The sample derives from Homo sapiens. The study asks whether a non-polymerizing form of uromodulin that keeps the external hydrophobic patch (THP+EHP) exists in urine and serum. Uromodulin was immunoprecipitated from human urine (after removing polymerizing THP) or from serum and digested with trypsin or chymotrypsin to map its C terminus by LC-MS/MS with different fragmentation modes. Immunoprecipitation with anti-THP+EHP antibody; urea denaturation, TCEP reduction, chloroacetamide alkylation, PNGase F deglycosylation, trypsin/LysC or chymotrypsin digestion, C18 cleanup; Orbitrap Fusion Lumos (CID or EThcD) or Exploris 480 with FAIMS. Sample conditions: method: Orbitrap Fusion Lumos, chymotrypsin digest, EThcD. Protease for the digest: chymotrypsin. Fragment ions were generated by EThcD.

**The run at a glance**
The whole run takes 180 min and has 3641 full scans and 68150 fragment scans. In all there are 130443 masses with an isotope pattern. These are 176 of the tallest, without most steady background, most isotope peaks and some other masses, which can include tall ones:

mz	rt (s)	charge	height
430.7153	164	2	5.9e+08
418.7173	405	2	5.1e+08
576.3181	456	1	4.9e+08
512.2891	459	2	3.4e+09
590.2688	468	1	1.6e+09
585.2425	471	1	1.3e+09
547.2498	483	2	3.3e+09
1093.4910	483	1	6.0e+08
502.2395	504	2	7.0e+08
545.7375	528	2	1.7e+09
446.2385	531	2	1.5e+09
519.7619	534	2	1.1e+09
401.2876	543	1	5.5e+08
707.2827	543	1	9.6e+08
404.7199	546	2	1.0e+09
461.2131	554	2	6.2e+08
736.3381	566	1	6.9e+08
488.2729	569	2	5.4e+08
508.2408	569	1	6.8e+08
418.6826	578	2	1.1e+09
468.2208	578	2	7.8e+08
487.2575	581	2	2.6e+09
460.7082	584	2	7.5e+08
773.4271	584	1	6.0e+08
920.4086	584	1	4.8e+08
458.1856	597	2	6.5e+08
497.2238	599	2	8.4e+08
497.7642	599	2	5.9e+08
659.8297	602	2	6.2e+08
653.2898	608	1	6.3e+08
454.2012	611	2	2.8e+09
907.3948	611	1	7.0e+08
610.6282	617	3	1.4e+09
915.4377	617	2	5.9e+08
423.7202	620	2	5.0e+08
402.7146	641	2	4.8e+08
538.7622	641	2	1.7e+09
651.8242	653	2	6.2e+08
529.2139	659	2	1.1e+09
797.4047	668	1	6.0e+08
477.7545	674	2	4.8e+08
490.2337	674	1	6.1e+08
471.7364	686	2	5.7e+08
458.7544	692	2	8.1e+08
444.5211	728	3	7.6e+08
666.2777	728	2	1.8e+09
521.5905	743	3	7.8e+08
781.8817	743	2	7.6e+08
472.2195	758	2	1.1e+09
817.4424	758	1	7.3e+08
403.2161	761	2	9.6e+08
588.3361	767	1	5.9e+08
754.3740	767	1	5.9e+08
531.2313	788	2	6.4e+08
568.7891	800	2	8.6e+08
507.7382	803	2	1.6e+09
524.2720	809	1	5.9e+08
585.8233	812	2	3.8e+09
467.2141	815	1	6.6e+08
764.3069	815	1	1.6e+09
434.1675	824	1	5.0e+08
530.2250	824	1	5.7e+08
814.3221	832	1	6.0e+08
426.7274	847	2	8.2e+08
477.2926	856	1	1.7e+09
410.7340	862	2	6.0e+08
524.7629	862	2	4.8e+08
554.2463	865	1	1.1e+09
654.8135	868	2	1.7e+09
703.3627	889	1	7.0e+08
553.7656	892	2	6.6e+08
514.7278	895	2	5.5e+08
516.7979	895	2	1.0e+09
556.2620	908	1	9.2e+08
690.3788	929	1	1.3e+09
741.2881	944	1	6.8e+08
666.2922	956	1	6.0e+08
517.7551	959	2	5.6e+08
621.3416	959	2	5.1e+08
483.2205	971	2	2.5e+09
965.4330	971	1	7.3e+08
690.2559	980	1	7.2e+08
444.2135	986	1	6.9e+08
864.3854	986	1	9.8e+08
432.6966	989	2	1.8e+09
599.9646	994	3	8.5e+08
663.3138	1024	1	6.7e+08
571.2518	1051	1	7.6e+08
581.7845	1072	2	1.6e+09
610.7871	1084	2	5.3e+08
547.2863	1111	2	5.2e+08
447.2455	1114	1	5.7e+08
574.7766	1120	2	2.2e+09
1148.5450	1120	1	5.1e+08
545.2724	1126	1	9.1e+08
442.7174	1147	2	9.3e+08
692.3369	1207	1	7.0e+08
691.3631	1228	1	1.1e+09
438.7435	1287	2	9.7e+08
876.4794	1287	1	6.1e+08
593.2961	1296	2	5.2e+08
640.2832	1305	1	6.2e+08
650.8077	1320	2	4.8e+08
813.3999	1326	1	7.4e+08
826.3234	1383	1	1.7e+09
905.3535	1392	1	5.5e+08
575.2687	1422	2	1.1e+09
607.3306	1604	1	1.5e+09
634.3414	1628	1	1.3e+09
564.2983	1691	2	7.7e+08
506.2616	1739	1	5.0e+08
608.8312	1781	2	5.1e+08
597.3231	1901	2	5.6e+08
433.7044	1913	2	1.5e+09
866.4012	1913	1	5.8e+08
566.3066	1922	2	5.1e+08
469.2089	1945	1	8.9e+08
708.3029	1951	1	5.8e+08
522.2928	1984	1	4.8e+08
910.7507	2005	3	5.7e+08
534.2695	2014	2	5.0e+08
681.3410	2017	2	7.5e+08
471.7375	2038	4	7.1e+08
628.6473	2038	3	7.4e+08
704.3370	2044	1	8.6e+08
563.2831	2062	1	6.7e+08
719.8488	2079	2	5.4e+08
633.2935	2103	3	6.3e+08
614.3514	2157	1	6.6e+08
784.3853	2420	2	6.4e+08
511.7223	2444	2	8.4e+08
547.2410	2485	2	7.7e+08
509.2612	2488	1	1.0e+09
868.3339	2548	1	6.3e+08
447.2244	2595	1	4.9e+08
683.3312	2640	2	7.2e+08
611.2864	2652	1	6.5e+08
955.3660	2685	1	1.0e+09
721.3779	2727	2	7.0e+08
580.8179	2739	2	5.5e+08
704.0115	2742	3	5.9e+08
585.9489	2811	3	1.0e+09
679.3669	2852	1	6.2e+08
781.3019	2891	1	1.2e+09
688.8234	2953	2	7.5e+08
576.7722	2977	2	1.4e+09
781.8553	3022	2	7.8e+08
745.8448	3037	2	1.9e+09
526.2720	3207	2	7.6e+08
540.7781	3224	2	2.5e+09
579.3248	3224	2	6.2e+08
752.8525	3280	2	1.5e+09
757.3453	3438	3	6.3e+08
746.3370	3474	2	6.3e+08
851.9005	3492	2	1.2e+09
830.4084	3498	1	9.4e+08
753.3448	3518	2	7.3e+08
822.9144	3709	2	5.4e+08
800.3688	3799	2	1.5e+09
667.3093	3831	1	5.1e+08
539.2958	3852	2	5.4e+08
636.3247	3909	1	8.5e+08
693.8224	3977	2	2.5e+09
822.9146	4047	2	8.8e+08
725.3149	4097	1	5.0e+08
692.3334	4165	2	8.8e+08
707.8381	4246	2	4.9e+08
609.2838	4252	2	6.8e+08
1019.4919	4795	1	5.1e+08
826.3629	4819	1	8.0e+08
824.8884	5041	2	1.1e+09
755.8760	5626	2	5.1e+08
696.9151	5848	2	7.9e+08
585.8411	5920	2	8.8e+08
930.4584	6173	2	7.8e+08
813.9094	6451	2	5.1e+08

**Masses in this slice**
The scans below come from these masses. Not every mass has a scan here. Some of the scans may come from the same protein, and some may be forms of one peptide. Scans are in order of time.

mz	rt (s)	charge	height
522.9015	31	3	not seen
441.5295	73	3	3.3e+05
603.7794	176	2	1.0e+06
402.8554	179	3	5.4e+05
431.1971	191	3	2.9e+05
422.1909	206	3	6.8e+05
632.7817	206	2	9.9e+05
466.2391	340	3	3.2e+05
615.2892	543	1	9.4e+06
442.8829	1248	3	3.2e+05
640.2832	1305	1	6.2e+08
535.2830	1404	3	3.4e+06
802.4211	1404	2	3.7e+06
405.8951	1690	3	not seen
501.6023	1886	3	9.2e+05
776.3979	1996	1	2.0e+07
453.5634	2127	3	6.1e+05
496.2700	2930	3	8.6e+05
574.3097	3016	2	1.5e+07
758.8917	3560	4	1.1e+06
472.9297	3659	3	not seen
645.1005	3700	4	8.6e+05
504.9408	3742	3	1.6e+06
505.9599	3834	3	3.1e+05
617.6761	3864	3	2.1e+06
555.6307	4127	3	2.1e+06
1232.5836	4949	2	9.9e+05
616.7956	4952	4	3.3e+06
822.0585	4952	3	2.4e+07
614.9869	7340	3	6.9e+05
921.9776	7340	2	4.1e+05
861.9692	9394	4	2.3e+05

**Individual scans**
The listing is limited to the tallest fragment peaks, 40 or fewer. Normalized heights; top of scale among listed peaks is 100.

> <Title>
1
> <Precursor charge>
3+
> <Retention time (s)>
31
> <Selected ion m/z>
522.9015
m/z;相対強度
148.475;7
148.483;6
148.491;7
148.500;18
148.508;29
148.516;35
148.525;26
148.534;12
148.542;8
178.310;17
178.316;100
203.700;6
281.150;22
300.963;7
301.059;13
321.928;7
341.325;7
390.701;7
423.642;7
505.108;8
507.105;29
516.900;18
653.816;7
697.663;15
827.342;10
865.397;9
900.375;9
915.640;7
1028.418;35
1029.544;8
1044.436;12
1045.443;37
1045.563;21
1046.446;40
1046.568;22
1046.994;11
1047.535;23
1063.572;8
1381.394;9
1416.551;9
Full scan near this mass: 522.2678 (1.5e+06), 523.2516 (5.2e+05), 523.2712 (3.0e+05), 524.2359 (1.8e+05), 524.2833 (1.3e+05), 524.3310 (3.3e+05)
Top hit: no peptide assigned

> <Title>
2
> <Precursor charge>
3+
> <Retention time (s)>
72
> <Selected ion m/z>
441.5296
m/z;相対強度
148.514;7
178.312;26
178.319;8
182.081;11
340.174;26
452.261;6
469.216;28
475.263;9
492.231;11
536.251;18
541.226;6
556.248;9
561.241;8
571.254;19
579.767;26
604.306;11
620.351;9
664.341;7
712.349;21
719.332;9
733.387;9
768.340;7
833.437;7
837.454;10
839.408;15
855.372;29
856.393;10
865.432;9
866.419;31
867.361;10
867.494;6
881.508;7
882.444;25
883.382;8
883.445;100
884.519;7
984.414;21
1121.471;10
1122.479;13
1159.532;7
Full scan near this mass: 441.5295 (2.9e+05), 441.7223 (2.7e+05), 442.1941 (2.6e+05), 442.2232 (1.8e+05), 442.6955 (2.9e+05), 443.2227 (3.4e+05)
Top hit: GQHESRSGQSSY (very strong)
Assignments: [(855.372, "z8"), (469.216, "c4"), (340.174, "c3"), (579.767, "c11 2+"), (984.414, "z9"), (712.349, "c6"), (571.254, "b11 2+"), (536.251, "c10 2+"), (1122.479, "z10+H"), (182.081, "y1"), (1121.471, "z10"), (556.248, "c5"), (561.241, "z10 2+"), (768.340, "z7"), (541.226, "y5")]

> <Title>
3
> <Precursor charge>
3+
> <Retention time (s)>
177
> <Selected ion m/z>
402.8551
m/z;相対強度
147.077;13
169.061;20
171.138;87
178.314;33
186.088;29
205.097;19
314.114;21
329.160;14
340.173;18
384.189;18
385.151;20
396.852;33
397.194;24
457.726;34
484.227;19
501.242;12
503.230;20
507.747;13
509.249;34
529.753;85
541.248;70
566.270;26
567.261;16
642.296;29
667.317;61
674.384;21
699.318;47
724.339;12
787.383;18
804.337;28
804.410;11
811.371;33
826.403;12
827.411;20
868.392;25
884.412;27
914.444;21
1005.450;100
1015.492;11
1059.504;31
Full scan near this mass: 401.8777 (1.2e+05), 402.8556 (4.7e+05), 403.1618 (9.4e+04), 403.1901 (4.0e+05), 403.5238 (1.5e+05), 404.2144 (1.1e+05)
Top hit: GQHGSGTGKSSGF (very strong)
Assignments: [(1005.450, "z11"), (529.753, "c12 2+"), (541.248, "c6"), (667.317, "z7"), (699.318, "c8"), (457.726, "c10 2+"), (509.249, "z5"), (396.852, "precursor-H2O 3+"), (811.371, "z9"), (642.296, "c7"), (186.088, "b2"), (884.412, "y10"), (566.270, "z6"), (868.392, "z10"), (397.194, "c4"), (914.444, "c10"), (827.411, "c9"), (503.230, "z11 2+"), (169.061, "b2-NH3"), (484.227, "c5"), (205.097, "y2-H2O"), (340.173, "c3"), (567.261, "z12 2+"), (501.242, "c11 2+"), (826.403, "c9-H"), (724.339, "z8")]

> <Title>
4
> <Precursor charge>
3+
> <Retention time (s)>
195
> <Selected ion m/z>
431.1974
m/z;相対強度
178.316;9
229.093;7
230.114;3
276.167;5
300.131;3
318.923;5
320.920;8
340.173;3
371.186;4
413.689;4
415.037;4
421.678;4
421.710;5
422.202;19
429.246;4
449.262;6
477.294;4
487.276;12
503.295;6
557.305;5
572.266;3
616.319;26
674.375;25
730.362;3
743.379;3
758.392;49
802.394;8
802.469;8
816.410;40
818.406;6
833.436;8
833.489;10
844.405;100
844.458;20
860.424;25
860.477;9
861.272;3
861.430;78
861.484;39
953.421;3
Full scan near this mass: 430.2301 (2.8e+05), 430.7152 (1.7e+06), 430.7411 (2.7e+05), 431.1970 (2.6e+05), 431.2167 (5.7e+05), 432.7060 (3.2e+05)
Top hit: unknown

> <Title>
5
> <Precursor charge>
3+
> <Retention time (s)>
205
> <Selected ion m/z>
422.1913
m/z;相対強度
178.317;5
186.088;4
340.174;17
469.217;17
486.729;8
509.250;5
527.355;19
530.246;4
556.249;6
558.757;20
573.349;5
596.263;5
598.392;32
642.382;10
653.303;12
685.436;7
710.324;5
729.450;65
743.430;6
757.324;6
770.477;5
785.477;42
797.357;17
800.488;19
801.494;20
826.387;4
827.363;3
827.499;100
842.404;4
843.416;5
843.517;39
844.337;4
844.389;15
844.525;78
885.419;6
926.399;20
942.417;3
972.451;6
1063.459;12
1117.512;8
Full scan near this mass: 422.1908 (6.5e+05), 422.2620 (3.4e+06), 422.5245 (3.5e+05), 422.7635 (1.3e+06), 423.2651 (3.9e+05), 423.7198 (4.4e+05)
Top hit: GQHESGSGKSSGF (very strong)
Assignments: [(926.399, "z10"), (558.757, "c12 2+"), (797.357, "z9"), (469.217, "c4"), (340.174, "c3"), (653.303, "z7"), (1063.459, "z11"), (486.729, "c10 2+"), (556.249, "c5"), (885.419, "c9"), (757.324, "c8"), (972.451, "c10"), (710.324, "z8"), (509.250, "z5"), (596.263, "z12 2+"), (530.246, "c11 2+"), (186.088, "b2"), (942.417, "y10")]

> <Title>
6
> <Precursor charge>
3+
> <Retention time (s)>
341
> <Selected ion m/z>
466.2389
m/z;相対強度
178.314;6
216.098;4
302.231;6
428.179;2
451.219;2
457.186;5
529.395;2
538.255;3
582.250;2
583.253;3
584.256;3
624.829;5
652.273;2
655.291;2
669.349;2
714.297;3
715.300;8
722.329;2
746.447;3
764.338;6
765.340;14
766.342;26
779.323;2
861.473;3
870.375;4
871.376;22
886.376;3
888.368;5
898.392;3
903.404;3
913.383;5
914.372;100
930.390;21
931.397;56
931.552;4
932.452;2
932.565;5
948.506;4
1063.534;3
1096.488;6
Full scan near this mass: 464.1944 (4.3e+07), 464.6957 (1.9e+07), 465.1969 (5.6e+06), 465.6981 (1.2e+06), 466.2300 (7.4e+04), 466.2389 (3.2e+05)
Top hit: KRKVC(cam)GDSDKGF (strong)
Assignments: [(302.231, "c2"), (1096.488, "z10"), (624.829, "c11 2+"), (948.506, "c8"), (746.447, "c6"), (861.473, "c7"), (1063.534, "c9"), (538.255, "z5+H"), (529.395, "c4"), (652.273, "z6"), (451.219, "z4+H")]

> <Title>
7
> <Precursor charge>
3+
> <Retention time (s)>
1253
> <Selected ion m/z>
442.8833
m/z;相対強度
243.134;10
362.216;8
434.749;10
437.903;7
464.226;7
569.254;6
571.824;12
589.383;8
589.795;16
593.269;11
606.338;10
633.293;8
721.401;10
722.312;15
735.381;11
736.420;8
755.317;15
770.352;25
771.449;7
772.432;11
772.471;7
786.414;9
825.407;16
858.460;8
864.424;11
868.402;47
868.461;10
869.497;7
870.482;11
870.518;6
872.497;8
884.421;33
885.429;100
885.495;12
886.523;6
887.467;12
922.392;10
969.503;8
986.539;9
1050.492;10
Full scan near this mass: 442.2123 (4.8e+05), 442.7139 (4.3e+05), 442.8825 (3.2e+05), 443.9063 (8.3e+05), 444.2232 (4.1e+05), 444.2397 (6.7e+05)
Top hit: NFANEEEAKKF (very strong)
Assignments: [(589.795, "c10 2+"), (722.312, "c6"), (735.381, "z6"), (593.269, "c5"), (864.424, "z7"), (606.338, "z5"), (922.392, "c8"), (1050.492, "c9"), (464.226, "c4")]

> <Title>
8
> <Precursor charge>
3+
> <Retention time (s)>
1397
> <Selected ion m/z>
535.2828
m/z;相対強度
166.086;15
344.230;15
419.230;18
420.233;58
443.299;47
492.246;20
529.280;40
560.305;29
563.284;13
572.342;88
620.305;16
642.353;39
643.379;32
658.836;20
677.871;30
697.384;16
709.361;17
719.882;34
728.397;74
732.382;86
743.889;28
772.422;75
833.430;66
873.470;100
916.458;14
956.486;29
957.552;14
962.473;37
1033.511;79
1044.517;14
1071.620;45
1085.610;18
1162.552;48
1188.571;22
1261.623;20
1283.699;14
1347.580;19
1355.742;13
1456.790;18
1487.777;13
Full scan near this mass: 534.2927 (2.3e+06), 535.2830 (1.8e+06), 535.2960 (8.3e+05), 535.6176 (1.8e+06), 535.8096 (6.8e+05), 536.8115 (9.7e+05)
Top hit: TKPVEAETKGAGPATF (very strong)
Assignments: [(873.470, "c8"), (572.342, "c5"), (732.382, "z8"), (1033.511, "z11"), (772.422, "c7"), (728.397, "c15 2+"), (833.430, "z9"), (1162.552, "z12"), (443.299, "c4"), (529.280, "precursor-H2O 3+"), (642.353, "c13 2+"), (962.473, "z10"), (719.882, "b15 2+"), (643.379, "c6"), (677.871, "c14 2+"), (743.889, "z15 2+"), (492.246, "y5"), (1261.623, "z13"), (620.305, "y7"), (344.230, "c3"), (166.086, "y1"), (1283.699, "c13"), (1487.777, "z15+H"), (563.284, "y6")]

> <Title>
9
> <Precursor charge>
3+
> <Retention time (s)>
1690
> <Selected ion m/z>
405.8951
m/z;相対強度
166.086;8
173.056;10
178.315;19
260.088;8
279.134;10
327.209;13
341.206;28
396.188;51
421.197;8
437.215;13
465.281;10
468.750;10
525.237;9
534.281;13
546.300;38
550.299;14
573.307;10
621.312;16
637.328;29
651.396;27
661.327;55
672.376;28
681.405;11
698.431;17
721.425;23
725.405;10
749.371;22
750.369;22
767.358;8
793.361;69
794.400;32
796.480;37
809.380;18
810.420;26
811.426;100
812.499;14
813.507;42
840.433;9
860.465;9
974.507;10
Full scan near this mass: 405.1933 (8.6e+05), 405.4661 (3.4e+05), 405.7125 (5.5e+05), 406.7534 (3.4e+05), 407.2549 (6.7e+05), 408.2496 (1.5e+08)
Top hit: TQIKDAVRDGL (very weak)
Assignments: [(534.281, "b10-NH3 2+"), (465.281, "c8 2+")]

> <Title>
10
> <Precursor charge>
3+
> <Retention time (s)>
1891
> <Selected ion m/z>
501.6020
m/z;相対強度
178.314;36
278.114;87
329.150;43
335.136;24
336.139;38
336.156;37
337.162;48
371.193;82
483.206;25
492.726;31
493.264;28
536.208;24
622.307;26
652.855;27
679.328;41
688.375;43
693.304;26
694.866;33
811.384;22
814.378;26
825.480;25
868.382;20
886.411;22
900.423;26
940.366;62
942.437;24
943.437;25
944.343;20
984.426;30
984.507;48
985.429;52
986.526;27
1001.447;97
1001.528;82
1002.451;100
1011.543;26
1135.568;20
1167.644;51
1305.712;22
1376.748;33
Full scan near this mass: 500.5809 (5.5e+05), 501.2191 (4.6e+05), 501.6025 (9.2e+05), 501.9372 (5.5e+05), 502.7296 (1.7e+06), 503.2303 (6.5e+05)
Top hit: (pyro)-QAHREGIPVM(ox)RPL (very strong)
Assignments: [(1167.644, "z10"), (337.162, "c3"), (688.375, "z12 2+"), (679.328, "c6"), (336.156, "c3-H"), (1376.748, "z12+H"), (694.866, "c12 2+"), (493.264, "c4"), (652.855, "z11 2+"), (1011.543, "z9"), (622.307, "c5"), (825.480, "z7"), (1305.712, "z11+H"), (1135.568, "c10")]

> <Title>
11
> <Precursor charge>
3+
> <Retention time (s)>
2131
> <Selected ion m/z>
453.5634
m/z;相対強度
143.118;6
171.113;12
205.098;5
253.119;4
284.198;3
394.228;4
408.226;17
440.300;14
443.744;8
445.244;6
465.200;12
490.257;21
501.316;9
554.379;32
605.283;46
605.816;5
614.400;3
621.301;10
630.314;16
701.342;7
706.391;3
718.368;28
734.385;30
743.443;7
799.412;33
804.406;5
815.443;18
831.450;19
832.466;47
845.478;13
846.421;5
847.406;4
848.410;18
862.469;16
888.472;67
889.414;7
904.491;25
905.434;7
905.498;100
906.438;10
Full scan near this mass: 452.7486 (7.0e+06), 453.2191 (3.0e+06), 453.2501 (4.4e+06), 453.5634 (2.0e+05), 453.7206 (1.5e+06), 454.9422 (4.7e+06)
Top hit: VQYPVEHPDKF (moderate)
Assignments: [(408.226, "c3"), (630.314, "y10 2+"), (621.301, "y10-H2O 2+"), (605.816, "c10 2+")]

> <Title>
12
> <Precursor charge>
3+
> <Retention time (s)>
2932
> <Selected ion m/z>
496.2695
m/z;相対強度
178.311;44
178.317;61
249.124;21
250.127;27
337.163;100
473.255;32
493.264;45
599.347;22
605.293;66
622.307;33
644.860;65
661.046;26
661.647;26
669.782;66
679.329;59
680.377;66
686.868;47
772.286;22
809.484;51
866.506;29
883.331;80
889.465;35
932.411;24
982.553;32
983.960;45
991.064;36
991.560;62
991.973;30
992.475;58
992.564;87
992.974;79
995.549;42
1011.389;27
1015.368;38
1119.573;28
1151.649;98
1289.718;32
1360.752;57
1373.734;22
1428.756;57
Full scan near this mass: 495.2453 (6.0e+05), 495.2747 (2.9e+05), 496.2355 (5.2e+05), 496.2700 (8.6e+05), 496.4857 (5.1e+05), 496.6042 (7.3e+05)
Against scan 10, the neutral mass is about 16.00 Da lighter. Shared peaks include that scan's c3, c4, c5 and c6. Shifted by that mass, divided by the ion's charge: that scan's c10 to 1119.573, c12 2+ to 686.868, z7 to 809.484, z9 to 995.549, z10 to 1151.649.
Top hit: (pyro)-QAHREGIPVMRPL (very strong)
Assignments: [(337.163, "c3"), (1151.649, "z10"), (680.377, "z12 2+"), (644.860, "z11 2+"), (679.329, "c6"), (1360.752, "z12+H"), (809.484, "z7"), (686.868, "c12 2+"), (493.264, "c4"), (995.549, "z9"), (889.465, "c8"), (622.307, "c5"), (1289.718, "z11+H"), (866.506, "z8"), (1119.573, "c10"), (599.347, "z5")]

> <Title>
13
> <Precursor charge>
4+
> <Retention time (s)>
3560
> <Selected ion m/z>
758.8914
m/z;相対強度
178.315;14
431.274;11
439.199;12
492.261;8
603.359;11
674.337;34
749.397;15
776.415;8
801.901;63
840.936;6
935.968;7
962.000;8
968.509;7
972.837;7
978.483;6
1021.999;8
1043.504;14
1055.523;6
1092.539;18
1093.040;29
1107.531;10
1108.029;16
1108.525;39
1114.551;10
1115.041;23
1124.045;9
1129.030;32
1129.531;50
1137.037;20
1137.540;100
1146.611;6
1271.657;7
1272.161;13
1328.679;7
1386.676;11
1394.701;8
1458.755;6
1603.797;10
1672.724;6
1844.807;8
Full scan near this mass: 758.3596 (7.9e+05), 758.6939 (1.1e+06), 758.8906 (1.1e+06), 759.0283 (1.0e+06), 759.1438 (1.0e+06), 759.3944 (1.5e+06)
Top hit: TKMNKVSEVYPEKEELKELPPVTSEQ (strong)
Assignments: [(1272.161, "z22 2+ 13C"), (1114.551, "z19 2+"), (492.261, "c4"), (962.000, "c16 2+"), (776.415, "c13 2+"), (968.509, "c25 3+"), (1271.657, "z22 2+"), (1328.679, "z23 2+"), (840.936, "c14 2+")]

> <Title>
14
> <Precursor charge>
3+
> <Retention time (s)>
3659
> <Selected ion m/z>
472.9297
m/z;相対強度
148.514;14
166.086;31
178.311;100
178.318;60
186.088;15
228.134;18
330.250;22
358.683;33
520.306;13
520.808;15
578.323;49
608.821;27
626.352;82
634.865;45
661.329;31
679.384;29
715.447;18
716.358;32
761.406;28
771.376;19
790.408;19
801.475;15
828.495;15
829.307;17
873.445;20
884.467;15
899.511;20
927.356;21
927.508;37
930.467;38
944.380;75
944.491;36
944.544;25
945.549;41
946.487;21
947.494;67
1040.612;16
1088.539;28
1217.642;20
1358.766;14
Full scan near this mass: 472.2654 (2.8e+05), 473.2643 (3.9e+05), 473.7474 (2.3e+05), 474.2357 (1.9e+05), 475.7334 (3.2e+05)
Top hit: AIKKQDEPIDLF (strong)
Assignments: [(626.352, "b11 2+"), (578.323, "c10 2+"), (634.865, "c11 2+"), (166.086, "y1"), (1088.539, "z9"), (608.821, "z10 2+"), (330.250, "c3"), (1217.642, "z10+H"), (1040.612, "c9"), (520.808, "c9 2+")]

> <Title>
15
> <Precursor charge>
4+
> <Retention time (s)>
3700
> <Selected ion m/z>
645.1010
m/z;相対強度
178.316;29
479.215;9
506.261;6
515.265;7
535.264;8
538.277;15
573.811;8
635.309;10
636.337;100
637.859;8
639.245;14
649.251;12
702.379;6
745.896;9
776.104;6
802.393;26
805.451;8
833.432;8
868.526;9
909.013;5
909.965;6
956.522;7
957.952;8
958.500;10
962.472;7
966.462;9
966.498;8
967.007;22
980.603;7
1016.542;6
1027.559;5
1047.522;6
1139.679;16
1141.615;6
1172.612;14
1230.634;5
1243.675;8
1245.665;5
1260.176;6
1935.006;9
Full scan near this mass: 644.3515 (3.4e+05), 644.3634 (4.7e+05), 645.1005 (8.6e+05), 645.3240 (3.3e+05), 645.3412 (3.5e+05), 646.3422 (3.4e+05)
Top hit: NQSRYPRINKESLLPVAKDVSY (weak)
Assignments: [(745.896, "c12 2+"), (637.859, "c10 2+"), (573.811, "c9 2+"), (776.104, "c20 3+"), (702.379, "c11 2+")]

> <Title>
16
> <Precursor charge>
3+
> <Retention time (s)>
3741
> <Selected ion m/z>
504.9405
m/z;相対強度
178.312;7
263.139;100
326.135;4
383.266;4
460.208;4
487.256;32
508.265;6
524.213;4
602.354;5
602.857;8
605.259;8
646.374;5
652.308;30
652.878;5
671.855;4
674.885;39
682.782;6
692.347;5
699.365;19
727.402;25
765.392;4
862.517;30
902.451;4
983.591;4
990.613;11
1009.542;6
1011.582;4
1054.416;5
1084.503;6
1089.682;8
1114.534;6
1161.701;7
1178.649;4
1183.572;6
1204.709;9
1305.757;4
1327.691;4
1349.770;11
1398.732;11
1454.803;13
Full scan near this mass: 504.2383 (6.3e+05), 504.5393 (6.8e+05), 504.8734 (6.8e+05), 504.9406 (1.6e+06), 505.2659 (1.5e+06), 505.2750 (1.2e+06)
Top hit: VAIVDPHIKVDSGY (very strong)
Assignments: [(674.885, "c13 2+"), (652.308, "z6"), (862.517, "c8"), (699.365, "z13 2+"), (1398.732, "z13+H"), (990.613, "c9"), (1204.709, "c11"), (602.857, "c11 2+"), (1089.682, "c10"), (508.265, "y9 2+"), (1114.534, "z10"), (646.374, "c12 2+"), (524.213, "z5"), (1327.691, "z12+H"), (326.135, "y3"), (765.392, "z7"), (902.451, "z8"), (383.266, "b4"), (671.855, "y12 2+")]

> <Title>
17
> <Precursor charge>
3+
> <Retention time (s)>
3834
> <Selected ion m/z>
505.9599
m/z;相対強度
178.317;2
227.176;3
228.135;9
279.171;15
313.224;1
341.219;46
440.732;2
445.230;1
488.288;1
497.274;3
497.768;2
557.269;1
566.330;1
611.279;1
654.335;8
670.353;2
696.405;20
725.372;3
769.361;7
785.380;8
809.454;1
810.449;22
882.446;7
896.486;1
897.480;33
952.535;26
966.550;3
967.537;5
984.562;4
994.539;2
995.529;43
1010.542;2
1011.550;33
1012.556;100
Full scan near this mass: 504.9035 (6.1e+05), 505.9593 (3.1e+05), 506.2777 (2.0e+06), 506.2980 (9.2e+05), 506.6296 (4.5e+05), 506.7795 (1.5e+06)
Top hit: SKGELKELLEKEL (weak)
Assignments: [(984.562, "y8-NH3"), (497.274, "b5-H2O")]

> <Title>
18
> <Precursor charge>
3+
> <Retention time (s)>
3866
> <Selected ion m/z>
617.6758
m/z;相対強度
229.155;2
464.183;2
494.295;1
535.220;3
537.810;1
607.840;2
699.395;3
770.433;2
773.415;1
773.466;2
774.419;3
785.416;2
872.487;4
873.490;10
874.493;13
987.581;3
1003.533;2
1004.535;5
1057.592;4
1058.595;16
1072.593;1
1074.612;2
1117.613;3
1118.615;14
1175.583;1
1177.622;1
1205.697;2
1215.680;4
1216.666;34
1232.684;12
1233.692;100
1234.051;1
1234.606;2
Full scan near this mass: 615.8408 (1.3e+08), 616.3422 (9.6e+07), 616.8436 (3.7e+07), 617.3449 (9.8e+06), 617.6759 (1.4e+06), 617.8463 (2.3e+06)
Top hit: RLVEIAQVPKAHVDEF (weak)
Assignments: [(770.433, "b14-NH3 2+")]

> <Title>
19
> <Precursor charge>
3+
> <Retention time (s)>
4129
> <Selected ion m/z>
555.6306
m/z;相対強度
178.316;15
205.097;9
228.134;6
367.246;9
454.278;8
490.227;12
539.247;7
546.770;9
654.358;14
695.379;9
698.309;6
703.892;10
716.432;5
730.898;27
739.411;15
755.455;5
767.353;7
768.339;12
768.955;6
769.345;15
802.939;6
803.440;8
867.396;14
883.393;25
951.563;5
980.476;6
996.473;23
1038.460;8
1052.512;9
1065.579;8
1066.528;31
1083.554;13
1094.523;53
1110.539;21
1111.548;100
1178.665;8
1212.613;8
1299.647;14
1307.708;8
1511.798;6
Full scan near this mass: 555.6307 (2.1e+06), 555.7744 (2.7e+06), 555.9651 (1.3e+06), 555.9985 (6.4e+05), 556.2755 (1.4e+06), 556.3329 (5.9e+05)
Top hit: HLVSRQPTELEVAW (very strong)
Assignments: [(730.898, "b13 2+"), (739.411, "c13 2+"), (1299.647, "z11"), (654.358, "c11 2+"), (703.892, "c12 2+"), (205.097, "y1"), (695.379, "b12 2+"), (367.246, "c3"), (1307.708, "c11"), (1065.579, "c9"), (1212.613, "z10"), (1178.665, "c10"), (454.278, "c4"), (1511.798, "z13")]

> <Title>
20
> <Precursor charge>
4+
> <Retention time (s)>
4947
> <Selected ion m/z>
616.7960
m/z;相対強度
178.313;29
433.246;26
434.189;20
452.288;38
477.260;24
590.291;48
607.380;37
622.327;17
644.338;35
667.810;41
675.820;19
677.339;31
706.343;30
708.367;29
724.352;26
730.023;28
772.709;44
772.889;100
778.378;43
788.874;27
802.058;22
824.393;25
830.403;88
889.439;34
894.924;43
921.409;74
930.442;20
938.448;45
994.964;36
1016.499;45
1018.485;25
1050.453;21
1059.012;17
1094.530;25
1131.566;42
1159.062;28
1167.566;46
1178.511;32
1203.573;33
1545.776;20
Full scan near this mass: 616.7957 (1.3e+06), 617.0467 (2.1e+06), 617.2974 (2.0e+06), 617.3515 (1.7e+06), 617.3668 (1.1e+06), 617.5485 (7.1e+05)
Top hit: DSVDREVAEIRQEDEAEKAAGF (very strong)
Assignments: [(772.889, "c13 2+"), (830.403, "c14 2+"), (921.409, "z9"), (590.291, "c5"), (938.448, "z17 2+"), (1016.499, "z18 2+"), (772.709, "c21 3+"), (894.924, "c15 2+"), (778.378, "z21 3+"), (1131.566, "c10"), (667.810, "z12 2+"), (994.964, "c17 2+"), (644.338, "c11 2+"), (889.439, "c8"), (1178.511, "z11"), (677.339, "z7"), (706.343, "c18 3+"), (708.367, "c12 2+"), (730.023, "c19 3+"), (788.874, "z14 2+"), (724.352, "z13 2+"), (1018.485, "c9"), (1094.530, "c19 2+"), (824.393, "z15 2+"), (477.260, "z5"), (1050.453, "z10"), (434.189, "c4"), (930.442, "c16 2+"), (675.820, "y12 2+"), (1059.012, "c18 2+"), (622.327, "y6")]

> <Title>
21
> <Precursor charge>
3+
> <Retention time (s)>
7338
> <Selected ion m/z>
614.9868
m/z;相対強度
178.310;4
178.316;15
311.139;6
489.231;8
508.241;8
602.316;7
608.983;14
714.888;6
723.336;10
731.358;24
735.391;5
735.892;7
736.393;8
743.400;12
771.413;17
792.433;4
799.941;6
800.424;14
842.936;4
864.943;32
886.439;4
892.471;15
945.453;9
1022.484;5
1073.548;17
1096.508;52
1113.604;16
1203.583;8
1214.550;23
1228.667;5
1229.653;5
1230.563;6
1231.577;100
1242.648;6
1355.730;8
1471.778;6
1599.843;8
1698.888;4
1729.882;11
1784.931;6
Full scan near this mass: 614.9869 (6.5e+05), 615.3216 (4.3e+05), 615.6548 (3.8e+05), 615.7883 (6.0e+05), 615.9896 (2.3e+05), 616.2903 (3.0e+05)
Top hit: EDIGGLEDVKRELQEL (very strong)
Assignments: [(864.943, "c15 2+"), (731.358, "c7"), (1073.548, "c10"), (771.413, "z6"), (1113.604, "z9"), (800.424, "c14 2+"), (608.983, "precursor-H2O 3+"), (743.400, "y13 2+"), (945.453, "c9"), (1355.730, "z11"), (489.231, "c5"), (736.393, "c13 2+"), (1599.843, "c14"), (602.316, "c6"), (735.892, "z13 2+ 13C"), (1471.778, "c13"), (714.888, "y12 2+"), (799.941, "y14 2+"), (1242.648, "z10"), (735.391, "z13 2+"), (1229.653, "c11"), (1698.888, "z15+H")]

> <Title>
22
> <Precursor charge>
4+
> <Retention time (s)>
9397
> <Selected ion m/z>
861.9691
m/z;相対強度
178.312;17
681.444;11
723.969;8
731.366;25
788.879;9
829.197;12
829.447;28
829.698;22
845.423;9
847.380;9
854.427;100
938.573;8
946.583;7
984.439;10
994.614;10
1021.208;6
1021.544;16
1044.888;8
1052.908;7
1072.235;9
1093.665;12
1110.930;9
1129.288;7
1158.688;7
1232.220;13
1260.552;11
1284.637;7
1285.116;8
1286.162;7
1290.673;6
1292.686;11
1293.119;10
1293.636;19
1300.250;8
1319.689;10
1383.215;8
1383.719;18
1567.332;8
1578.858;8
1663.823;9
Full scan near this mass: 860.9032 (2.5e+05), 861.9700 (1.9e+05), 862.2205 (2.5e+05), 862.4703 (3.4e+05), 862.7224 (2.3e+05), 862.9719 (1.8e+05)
Top hit: VSSSADPEGHFETPIWIERVVIIGAGKPAAVVL (strong)
Assignments: [(1383.719, "c26 2+ 13C"), (1021.544, "c29 3+ 13C"), (1093.665, "z21 2+"), (1260.552, "c12"), (681.444, "z7"), (984.439, "c10"), (994.614, "z19 2+"), (847.380, "c9"), (1072.235, "b31 3+"), (1110.930, "c32 3+"), (723.969, "z15 2+"), (1300.250, "z24 2+"), (1383.215, "c26 2+"), (1044.888, "c30 3+"), (1290.673, "c23 2+"), (1021.208, "c29 3+")]

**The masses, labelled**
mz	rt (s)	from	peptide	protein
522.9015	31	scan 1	unassigned	-
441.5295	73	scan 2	GQHESRSGQSSY	FLG2, a contaminant
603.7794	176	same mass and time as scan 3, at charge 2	GQHGSGTGKSSGF	FLG2, a contaminant
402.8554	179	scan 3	GQHGSGTGKSSGF	FLG2, a contaminant
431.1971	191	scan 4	unassigned	-
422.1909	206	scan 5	GQHESGSGKSSGF	FLG2, a contaminant
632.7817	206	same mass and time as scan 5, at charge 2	GQHESGSGKSSGF	FLG2, a contaminant
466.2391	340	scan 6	KRKVC(cam)GDSDKGF	CCT6A
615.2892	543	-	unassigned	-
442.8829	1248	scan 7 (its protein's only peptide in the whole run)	NFANEEEAKKF	WASL (rests on one peptide)
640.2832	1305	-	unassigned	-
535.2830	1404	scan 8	TKPVEAETKGAGPATF	-
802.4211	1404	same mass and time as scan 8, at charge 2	TKPVEAETKGAGPATF	-
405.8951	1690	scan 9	TQIKDAVRDGL (only a guess)	CCT6A, if the peptide is right
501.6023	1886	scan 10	(pyro)-QAHREGIPVM(ox)RPL	GANAB
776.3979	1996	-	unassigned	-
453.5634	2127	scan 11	VQYPVEHPDKF (uncertain)	VCP, if the peptide is right
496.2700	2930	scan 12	(pyro)-QAHREGIPVMRPL	GANAB
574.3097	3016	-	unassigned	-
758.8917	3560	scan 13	TKMNKVSEVYPEKEELKELPPVTSEQ	SLC2A5
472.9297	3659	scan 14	AIKKQDEPIDLF	CCT6A
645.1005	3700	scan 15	NQSRYPRINKESLLPVAKDVSY (uncertain)	UGP2, if the peptide is right
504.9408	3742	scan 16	VAIVDPHIKVDSGY	GANAB
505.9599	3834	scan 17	SKGELKELLEKEL (uncertain)	FLG2, a contaminant, if the peptide is right
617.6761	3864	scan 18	RLVEIAQVPKAHVDEF (only a guess)	UGP2, if the peptide is right
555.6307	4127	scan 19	HLVSRQPTELEVAW	AXL
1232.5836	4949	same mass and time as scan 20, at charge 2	DSVDREVAEIRQEDEAEKAAGF	SLC2A5
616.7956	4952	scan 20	DSVDREVAEIRQEDEAEKAAGF	SLC2A5
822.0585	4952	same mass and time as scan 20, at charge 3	DSVDREVAEIRQEDEAEKAAGF	SLC2A5
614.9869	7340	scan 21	EDIGGLEDVKRELQEL	VCP
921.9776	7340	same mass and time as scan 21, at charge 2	EDIGGLEDVKRELQEL	VCP
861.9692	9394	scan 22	VSSSADPEGHFETPIWIERVVIIGAGKPAAVVL	GANAB

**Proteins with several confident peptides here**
- Scans 2, 3 and 5: 3 peptides of Filaggrin-2 (FLG2, Q5D862), a common contaminant. These scans cover residues 607-618, 975-987 and 1129-1141 of its 2391 residues. Scan 17 may belong here too.
- Scans 6 and 14: 2 peptides of T-complex protein 1 subunit zeta (CCT6A, P40227). These scans cover residues 178-189 and 278-289 of its 531 residues. Scan 9 may belong here too.
- Scans 10, 12, 16 and 22: 3 peptides of Neutral alpha-glucosidase AB (GANAB, Q14697). These scans cover residues 464-477, 717-729 and 873-905 of its 944 residues.
- Scans 13 and 20: 2 peptides of Solute carrier family 2, facilitated glucose transporter member 5 (SLC2A5, P22732). These scans cover residues 241-262 and 476-501 of its 501 residues.